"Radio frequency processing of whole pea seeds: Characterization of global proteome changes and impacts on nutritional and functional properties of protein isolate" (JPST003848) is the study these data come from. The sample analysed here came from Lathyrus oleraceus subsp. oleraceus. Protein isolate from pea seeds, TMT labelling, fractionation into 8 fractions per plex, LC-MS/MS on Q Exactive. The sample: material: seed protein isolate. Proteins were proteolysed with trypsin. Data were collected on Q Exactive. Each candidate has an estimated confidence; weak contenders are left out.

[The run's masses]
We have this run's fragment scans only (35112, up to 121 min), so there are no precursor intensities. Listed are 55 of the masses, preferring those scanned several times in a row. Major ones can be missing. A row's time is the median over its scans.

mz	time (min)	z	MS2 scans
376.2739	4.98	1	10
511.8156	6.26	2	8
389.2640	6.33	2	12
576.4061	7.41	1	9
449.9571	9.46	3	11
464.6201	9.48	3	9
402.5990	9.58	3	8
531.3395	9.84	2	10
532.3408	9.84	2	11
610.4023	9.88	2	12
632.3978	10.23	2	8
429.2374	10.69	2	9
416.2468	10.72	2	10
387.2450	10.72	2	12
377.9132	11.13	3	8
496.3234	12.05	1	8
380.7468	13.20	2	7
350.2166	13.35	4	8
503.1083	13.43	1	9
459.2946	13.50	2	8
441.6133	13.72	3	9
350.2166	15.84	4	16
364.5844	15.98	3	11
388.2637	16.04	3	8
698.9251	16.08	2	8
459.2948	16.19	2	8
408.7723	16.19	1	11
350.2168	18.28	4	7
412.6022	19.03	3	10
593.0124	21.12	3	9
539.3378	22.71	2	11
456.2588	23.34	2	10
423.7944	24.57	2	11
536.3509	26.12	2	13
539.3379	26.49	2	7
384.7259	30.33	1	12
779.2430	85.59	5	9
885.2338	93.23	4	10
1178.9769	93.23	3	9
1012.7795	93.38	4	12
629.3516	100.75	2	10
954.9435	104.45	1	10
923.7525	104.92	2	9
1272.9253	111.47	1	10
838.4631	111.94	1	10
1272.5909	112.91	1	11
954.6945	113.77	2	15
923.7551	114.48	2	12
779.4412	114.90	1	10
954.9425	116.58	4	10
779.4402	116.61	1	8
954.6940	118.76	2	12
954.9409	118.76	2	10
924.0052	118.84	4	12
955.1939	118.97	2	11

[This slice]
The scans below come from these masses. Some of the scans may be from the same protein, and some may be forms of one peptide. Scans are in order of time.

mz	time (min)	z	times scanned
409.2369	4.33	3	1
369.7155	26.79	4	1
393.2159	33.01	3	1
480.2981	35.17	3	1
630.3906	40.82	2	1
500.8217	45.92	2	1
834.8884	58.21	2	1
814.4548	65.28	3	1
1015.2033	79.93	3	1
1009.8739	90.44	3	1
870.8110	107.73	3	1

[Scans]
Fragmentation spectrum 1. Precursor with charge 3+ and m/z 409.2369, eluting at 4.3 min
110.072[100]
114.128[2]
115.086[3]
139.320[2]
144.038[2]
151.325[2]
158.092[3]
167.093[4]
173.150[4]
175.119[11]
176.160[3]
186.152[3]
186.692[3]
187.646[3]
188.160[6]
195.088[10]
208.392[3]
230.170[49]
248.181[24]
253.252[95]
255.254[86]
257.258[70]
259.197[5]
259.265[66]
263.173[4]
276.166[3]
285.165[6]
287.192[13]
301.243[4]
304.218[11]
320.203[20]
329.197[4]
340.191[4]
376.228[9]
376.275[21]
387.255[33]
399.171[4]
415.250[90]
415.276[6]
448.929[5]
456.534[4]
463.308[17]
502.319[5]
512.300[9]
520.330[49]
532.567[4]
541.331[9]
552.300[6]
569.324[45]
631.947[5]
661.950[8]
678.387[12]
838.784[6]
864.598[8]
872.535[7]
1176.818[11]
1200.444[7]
Candidate: [TMT6plex]-GQPGHGSK[TMT6plex] 90%
Marked peaks: 110.072 imm(H), 415.250 b2, 230.170 cleaved tag, 520.330 y3, 569.324 b4, 387.255 a2, 376.275 y1, 463.308 y2, 287.192 b1, 512.300 b3, 541.331 a4, 552.300 b4-NH3, 259.197 a1, 502.319 y3-H2O, 329.197 y4 2+

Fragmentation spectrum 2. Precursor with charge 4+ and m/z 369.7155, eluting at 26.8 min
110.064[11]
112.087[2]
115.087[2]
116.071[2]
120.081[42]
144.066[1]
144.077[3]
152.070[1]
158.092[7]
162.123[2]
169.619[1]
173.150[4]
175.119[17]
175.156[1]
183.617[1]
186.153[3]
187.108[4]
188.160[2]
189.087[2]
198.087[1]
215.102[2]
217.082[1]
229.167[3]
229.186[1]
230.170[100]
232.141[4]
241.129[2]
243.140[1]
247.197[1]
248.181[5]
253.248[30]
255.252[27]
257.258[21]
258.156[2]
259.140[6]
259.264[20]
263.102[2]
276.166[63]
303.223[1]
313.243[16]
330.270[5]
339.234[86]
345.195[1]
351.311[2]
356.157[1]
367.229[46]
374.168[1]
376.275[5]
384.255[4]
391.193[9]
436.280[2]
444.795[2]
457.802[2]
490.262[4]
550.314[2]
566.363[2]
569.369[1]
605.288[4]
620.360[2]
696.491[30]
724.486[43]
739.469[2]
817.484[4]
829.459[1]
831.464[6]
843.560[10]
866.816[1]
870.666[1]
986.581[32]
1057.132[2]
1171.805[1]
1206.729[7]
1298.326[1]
Candidate: [TMT6plex]-HK[TMT6plex]FDVDTR 99%
Marked peaks: 230.170 cleaved tag, 339.234 a1, 276.166 y2, 367.229 b1, 724.486 b2, 120.081 imm(F), 986.581 b4, 696.491 a2, 175.119 y1, 843.560 a3, 391.193 y3, 158.092 y1-NH3, 259.140 y2-NH3, 187.108 int DV-CO, 490.262 y4, 605.288 y5, 189.087 int DT-CO, 620.360 int K[TMT6plex]FD, 258.156 y2-H2O, 436.280 b3 2+, 263.102 int FD, 112.087 imm(R-NH3), 215.102 int DV, 374.168 y3-NH3, 217.082 int DT

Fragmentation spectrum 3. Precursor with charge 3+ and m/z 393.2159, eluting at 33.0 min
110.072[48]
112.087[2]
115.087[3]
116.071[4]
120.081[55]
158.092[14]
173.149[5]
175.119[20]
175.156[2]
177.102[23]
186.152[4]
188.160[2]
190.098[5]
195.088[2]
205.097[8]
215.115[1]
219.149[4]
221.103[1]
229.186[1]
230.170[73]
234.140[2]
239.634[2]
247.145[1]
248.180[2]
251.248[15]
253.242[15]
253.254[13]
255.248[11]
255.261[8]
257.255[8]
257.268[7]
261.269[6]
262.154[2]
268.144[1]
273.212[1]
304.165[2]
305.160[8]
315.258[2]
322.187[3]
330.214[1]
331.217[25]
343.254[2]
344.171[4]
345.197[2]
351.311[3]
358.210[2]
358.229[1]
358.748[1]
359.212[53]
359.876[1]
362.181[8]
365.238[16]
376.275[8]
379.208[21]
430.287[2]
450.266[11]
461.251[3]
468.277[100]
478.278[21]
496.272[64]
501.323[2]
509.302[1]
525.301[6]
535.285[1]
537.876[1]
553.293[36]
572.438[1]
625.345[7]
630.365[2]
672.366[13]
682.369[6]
Candidate: [TMT6plex]-EHGFVGFR 99%
Marked peaks: 468.277 a2, 230.170 cleaved tag, 496.272 b2, 120.081 imm(F), 359.212 b1, 110.072 imm(H), 553.293 b3, 331.217 a1, 177.102 int GF-CO, 478.278 y4, 379.208 y3, 175.119 y1, 158.092 y1-NH3, 205.097 int GF, 362.181 y3-NH3, 305.160 y2-NH3, 625.345 y5, 525.301 a3, 682.369 y6, 219.149 int FV-CO, 461.251 y4-NH3, 322.187 y2, 112.087 imm(R-NH3), 239.634 b2-H2O 2+, 195.088 int HG, 304.165 int GFV, 247.145 int FV, 268.144 b3-H2O 2+, 535.285 b3-H2O

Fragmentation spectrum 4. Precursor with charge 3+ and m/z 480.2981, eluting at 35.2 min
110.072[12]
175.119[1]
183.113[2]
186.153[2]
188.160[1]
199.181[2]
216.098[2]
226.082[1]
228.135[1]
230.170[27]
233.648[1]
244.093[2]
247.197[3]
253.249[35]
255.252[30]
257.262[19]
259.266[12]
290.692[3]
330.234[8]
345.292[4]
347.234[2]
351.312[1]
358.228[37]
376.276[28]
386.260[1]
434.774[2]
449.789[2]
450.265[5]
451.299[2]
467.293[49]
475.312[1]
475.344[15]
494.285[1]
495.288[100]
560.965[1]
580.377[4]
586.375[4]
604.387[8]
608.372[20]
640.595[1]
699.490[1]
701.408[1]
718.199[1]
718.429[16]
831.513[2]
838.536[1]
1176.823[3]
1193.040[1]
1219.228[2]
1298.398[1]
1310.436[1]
Candidate: [TMT6plex]-QHLINEVK[TMT6plex] 99%
Marked peaks: 495.288 b2, 467.293 a2, 358.228 b1, 376.276 y1, 230.170 cleaved tag, 608.372 b3, 718.429 y4, 475.344 y2, 110.072 imm(H), 604.387 y3, 330.234 a1, 586.375 y3-H2O, 580.377 a3, 244.093 int NE, 216.098 int NE-CO, 831.513 y5, 226.082 int NE-H2O, 701.408 y4-NH3, 228.135 int IN

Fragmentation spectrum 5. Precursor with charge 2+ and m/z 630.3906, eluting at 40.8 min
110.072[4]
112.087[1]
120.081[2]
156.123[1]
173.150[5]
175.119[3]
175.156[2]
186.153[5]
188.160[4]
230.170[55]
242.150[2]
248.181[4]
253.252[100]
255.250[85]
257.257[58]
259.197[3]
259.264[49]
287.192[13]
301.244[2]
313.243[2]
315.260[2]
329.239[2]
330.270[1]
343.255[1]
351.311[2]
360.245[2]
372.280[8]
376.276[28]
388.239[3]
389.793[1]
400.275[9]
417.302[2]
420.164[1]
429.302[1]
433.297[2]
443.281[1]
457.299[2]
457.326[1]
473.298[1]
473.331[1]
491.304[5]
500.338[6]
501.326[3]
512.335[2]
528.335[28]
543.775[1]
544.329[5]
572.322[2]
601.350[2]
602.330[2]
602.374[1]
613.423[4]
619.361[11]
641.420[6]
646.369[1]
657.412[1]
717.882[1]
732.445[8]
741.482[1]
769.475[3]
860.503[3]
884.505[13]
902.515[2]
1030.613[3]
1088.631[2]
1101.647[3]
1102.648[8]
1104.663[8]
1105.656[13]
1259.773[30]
Candidate: [TMT6plex]-GLQIQDK[TMT6plex] 99%
Marked peaks: 230.170 cleaved tag, 1259.773 precursor, 528.335 b3, 376.276 y1, 287.192 b1, 884.505 b6, 619.361 y3, 400.275 b2, 372.280 a2, 732.445 y4, 641.420 b4, 500.338 a3, 491.304 y2, 613.423 a4, 259.197 a1, 860.503 y5, 769.475 b5, 602.330 y3-NH3, 601.350 y3-H2O, 741.482 a5

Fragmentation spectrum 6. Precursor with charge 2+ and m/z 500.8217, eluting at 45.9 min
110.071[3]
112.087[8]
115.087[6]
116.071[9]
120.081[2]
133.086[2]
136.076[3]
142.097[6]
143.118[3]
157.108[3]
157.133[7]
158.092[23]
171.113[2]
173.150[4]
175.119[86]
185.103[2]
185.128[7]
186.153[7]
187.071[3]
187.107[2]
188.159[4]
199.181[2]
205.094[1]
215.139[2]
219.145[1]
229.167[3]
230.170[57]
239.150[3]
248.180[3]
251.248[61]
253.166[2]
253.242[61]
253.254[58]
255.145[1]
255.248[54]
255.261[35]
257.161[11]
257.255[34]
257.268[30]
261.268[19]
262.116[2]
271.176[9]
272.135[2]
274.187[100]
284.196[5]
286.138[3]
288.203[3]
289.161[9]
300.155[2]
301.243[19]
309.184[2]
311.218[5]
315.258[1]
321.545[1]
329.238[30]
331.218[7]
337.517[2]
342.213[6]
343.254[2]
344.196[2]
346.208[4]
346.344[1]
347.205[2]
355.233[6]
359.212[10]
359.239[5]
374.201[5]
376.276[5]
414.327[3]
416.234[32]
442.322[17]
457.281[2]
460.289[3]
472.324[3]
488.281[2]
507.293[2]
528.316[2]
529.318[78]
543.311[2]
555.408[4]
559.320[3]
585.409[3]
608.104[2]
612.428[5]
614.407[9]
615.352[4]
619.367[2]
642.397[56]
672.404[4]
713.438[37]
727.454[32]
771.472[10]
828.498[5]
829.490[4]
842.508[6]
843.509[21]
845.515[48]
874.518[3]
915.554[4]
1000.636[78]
Candidate: [TMT6plex]-EGIIALR 80%
Marked peaks: 175.119 y1, 1000.636 precursor, 529.318 b3, 230.170 cleaved tag, 642.397 b4, 713.438 b5, 416.234 b2, 158.092 y1-NH3, 359.212 b1, 271.176 y2-NH3, 614.407 a4, 112.087 imm(R-NH3), 331.218 a1, 342.213 y3-NH3, 355.233 int GIIA, 359.239 y3, 284.196 int GII, 472.324 y4, 585.409 y5, 288.203 y2, 157.108 y1-H2O

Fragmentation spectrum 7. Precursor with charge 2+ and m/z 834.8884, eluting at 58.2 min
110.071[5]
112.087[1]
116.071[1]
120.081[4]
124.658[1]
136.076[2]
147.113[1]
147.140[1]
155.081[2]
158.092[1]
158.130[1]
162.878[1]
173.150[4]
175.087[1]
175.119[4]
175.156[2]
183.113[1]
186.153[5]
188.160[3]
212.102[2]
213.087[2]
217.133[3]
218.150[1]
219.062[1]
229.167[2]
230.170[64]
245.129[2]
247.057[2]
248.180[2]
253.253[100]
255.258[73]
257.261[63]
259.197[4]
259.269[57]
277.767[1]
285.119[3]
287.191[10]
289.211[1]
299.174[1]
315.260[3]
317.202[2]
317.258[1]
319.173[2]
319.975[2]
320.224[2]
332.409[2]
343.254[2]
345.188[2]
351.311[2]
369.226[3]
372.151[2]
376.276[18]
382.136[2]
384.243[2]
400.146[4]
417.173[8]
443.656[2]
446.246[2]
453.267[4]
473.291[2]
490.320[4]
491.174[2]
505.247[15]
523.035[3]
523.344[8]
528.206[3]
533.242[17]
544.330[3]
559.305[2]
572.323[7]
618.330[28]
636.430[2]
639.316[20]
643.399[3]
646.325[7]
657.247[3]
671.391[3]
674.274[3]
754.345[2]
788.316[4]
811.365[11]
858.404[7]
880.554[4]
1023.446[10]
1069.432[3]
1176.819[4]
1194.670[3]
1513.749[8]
Candidate: [+229.1629]-GPC[+45.9877]IPDGN[+0.9840]C[+45.9877]NK[+229.1629] 90%
Marked peaks: 230.170 cleaved tag, 618.330 a4, 639.316 y3, 376.276 y1, 533.242 b3, 505.247 a3, 811.365 y5, 1023.446 y7, 287.191 b1, 858.404 b6, 646.325 b4, 490.320 y2, 259.197 a1, 384.243 b2, 754.345 y4, 473.291 y2-NH3

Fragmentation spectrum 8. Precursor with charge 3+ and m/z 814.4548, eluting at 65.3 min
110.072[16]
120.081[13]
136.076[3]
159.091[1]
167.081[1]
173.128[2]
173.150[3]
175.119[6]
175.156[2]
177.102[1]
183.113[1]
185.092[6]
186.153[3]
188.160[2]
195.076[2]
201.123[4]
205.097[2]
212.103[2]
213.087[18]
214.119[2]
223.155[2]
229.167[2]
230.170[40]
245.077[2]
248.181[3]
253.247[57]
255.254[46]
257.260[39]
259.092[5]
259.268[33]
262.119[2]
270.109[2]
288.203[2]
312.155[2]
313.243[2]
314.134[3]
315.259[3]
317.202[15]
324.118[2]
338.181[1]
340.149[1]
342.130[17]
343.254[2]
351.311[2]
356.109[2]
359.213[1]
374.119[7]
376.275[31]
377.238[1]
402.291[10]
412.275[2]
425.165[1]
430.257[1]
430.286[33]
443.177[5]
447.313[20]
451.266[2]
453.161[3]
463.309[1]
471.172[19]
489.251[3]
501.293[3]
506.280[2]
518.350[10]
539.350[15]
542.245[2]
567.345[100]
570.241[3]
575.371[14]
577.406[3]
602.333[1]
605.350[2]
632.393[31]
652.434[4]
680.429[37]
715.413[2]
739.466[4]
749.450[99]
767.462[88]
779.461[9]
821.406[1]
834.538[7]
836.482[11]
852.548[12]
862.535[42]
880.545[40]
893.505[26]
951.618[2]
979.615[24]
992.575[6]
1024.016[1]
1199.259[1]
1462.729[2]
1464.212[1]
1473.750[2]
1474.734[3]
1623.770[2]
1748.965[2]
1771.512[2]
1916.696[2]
Candidate: [TMT6plex]-SIHISLVPDEEVGGFGGAAK[TMT6plex] 99%
Marked peaks: 567.345 b3, 749.450 b5-H2O, 767.462 b5, 862.535 b6-H2O, 230.170 cleaved tag, 880.545 b6, 680.429 b4, 430.286 b2, 376.275 y1, 632.393 y5, 893.505 y8, 979.615 b7, 447.313 y2, 471.172 int PDEE, 213.087 int PD, 342.130 int PDE, 110.072 imm(H), 539.350 a3, 317.202 b1, 575.371 y4, 120.081 imm(F), 852.548 a6, 836.482 y7, 518.350 y3, 402.291 a2, 779.461 y6, 374.119 int DEE, 992.575 y9, 185.092 int PD-CO, 259.092 int EE, 739.466 a5, 652.434 a4, 201.123 int IS, 570.241 int PDEEV, 173.128 int IS-CO, 1462.729 y13, 324.118 int PDE-H2O, 245.077 int DE, 951.618 a7, 312.155 int VPD, 412.275 b2-H2O, 262.119 int GGF, 205.097 int GF, 356.109 int DEE-H2O, 451.266 int IHIS, 214.119 int VGG, 177.102 int GF-CO, 338.181 int HIS, 183.113 int IS-H2O

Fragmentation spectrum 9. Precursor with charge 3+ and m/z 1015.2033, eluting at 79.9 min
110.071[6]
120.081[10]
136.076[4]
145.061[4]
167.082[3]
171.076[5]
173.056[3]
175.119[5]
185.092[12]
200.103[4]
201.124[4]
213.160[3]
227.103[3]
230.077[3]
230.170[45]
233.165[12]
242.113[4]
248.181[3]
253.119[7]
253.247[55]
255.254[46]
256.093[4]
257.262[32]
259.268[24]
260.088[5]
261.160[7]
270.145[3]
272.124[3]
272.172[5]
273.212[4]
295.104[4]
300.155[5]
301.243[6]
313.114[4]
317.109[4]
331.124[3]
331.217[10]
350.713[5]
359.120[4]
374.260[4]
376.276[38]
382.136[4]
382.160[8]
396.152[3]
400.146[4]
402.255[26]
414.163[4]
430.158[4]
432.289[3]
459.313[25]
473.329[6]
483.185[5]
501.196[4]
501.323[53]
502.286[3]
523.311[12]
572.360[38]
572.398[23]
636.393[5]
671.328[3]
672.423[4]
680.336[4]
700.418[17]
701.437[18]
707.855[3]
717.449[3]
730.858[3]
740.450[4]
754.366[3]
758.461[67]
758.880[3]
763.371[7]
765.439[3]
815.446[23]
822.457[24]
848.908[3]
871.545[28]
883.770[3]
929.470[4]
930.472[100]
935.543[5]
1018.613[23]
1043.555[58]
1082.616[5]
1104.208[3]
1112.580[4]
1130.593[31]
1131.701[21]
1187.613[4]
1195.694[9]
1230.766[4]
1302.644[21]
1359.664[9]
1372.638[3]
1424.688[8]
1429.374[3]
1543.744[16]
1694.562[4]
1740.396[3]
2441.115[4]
Candidate: [TMT6plex]-TAVAQDDISGDGTTSTVLFIGELM[Oxidation]K[TMT6plex] 99%
Marked peaks: 930.472 b7, 758.461 y5-CH4SO, 1043.555 b8, 501.323 b3, 230.170 cleaved tag, 376.276 y1, 572.360 b4, 1130.593 b9, 871.545 y6-CH4SO, 402.255 b2, 459.313 y2-CH4SO, 822.457 y5, 815.446 b6, 1018.613 y7-CH4SO, 572.398 y3-CH4SO, 1302.644 b11, 1131.701 y8-CH4SO, 701.437 y4-CH4SO, 700.418 b5, 1543.744 b14-H2O, 233.165 int LF-CO, 523.311 y2, 120.081 imm(F), 331.217 b1, 1195.694 y8, 1359.664 b12, 261.160 int LF, 473.329 a3, 636.393 y3, 935.543 y6, 1082.616 y7, 260.088 int SGD, 300.155 int IGE, 430.158 int AQDD, 359.120 int QDD, 1112.580 b9-H2O, 672.423 a5, 145.061 int SG, 1187.613 b10, 200.103 int AQ, 317.109 int SGDG, 374.260 a2, 1230.766 y9-CH4SO, 201.124 int IS, 765.439 y4, 213.160 int VL, 230.077 int GDG, 173.056 int GD, 331.124 int GDGT

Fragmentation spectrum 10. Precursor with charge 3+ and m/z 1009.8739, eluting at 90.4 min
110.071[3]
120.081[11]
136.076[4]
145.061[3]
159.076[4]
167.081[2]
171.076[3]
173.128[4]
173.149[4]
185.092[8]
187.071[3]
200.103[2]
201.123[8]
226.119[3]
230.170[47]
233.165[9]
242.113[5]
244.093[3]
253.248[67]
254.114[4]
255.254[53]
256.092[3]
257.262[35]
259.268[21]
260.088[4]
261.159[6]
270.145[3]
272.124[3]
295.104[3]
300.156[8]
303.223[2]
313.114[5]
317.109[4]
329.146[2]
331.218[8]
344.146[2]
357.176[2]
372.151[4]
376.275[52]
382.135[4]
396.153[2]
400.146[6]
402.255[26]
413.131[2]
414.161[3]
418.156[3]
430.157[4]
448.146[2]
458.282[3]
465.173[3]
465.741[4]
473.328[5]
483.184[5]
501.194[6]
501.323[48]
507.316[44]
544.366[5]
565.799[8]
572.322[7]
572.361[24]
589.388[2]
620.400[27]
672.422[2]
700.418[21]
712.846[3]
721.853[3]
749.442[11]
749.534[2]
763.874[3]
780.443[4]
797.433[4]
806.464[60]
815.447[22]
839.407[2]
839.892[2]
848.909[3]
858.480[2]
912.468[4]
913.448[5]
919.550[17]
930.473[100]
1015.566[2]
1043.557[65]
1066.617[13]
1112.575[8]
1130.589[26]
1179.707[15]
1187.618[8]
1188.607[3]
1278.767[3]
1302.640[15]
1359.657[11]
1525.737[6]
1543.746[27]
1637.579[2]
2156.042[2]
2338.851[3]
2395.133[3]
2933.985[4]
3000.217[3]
Against scan 9, the neutral mass is about 15.99 Da lighter. The peaks in common include scan 9's b6, b7, b8, b9, b10, b11, b12 and y1. Shifted by that mass: scan 9's y2 to 507.316, y3 to 620.400, y4 to 749.442, y5 to 806.464, y6 to 919.550.
Candidate: [TMT6plex]-TAVAQDDISGDGTTSTVLFIGELMK[TMT6plex] 99%
Marked peaks: 930.473 b7, 1043.557 b8, 806.464 y5, 376.275 y1, 501.323 b3, 230.170 cleaved tag, 507.316 y2, 1543.746 b14-H2O, 620.400 y3, 1130.589 b9, 402.255 b2, 572.361 b4, 815.447 b6, 700.418 b5, 919.550 y6, 1179.707 y8, 1302.640 b11, 1066.617 y7, 1359.657 b12, 749.442 y4, 120.081 imm(F), 233.165 int LF-CO, 1187.618 b10, 201.123 int IS, 1112.575 b9-H2O, 331.218 b1, 300.156 int IGE, 261.159 int LF, 544.366 a4, 473.328 a3, 913.448 b7-NH3, 317.109 int SGDG, 430.157 int AQDD, 912.468 b7-H2O, 797.433 b6-H2O, 260.088 int SGD, 159.076 int GT, 173.128 int IS-CO, 244.093 int QD, 187.071 int GE, 1278.767 y9, 145.061 int SG, 200.103 int AQ, 344.146 int DDI, 1015.566 a8, 672.422 a5, 303.223 a1

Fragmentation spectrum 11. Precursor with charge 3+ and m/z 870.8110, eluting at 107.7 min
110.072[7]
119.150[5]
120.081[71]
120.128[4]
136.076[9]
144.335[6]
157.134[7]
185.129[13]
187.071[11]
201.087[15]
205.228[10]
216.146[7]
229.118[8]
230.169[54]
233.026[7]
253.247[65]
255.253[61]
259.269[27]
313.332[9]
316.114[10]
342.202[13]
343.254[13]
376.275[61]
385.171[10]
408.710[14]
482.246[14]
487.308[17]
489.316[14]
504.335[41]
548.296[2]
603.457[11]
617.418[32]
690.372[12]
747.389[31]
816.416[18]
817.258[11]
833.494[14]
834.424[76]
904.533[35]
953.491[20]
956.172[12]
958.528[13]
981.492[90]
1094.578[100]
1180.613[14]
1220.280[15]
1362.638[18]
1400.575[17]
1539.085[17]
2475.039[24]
Candidate: [TMT6plex]-LSGMESFLIDAEALASELQK[TMT6plex] 99%
Marked peaks: 1094.578 b8, 981.492 b7, 834.424 b6, 120.081 imm(F), 376.275 y1, 230.169 cleaved tag, 504.335 y2, 904.533 y6, 617.418 y3, 747.389 b5, 953.491 a7, 816.416 b6-H2O, 487.308 b3, 201.087 int AE, 833.494 y5, 185.129 int AL, 342.202 int LID, 343.254 b1, 187.071 int DA, 316.114 int DAE, 229.118 int ID, 157.134 int AL-CO

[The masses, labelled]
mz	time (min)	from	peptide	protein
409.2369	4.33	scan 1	[TMT6plex]-GQPGHGSK[TMT6plex]	N-acyl-aliphatic-L-amino acid amidohydrolase (A0A9D4YAH0)
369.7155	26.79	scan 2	[TMT6plex]-HK[TMT6plex]FDVDTR	T-complex protein 1 subunit zeta 2 (A0A9D4Y537)
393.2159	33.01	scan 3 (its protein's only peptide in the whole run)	[TMT6plex]-EHGFVGFR	Mitochondrial peripheral inner membrane protein (A0A9D4WPD0) (rests on one peptide)
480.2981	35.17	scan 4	[TMT6plex]-QHLINEVK[TMT6plex]	T-complex protein 1 subunit zeta 2 (A0A9D4Y537)
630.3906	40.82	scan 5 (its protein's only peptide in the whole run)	[TMT6plex]-GLQIQDK[TMT6plex]	Chalcone-flavonone isomerase family protein (A0A9D5ABK6) (rests on one peptide)
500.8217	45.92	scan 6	[TMT6plex]-EGIIALR (uncertain)	T-complex protein 1 subunit zeta 2 (A0A9D4Y537), if the peptide is right
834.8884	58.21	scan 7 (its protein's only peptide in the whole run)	[+229.1629]-GPC[+45.9877]IPDGN[+0.9840]C[+45.9877]NK[+229.1629]	Defensin-2 (P81930) (rests on one peptide)
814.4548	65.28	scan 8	[TMT6plex]-SIHISLVPDEEVGGFGGAAK[TMT6plex]	N-acyl-aliphatic-L-amino acid amidohydrolase (A0A9D4YAH0)
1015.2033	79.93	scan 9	[TMT6plex]-TAVAQDDISGDGTTSTVLFIGELM[Oxidation]K[TMT6plex]	T-complex protein 1 subunit zeta 2 (A0A9D4Y537)
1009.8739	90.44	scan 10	[TMT6plex]-TAVAQDDISGDGTTSTVLFIGELMK[TMT6plex]	T-complex protein 1 subunit zeta 2 (A0A9D4Y537)
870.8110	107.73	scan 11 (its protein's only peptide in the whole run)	[TMT6plex]-LSGMESFLIDAEALASELQK[TMT6plex]	SUI1 domain-containing protein (A0A9D4VVZ4) (rests on one peptide)

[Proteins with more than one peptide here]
- Scans 1 and 8: 2 peptides of N-acyl-aliphatic-L-amino acid amidohydrolase (KIW84_022447, A0A9D4YAH0). These scans cover residues 182-201 and 246-253 of its 462 residues.
- Scans 2, 4, 9 and 10: 3 peptides of T-complex protein 1 subunit zeta 2 (KIW84_036264, A0A9D4Y537). These scans cover residues 79-103, 201-208 and 423-430 of its 535 residues. Scan 6 may belong here too.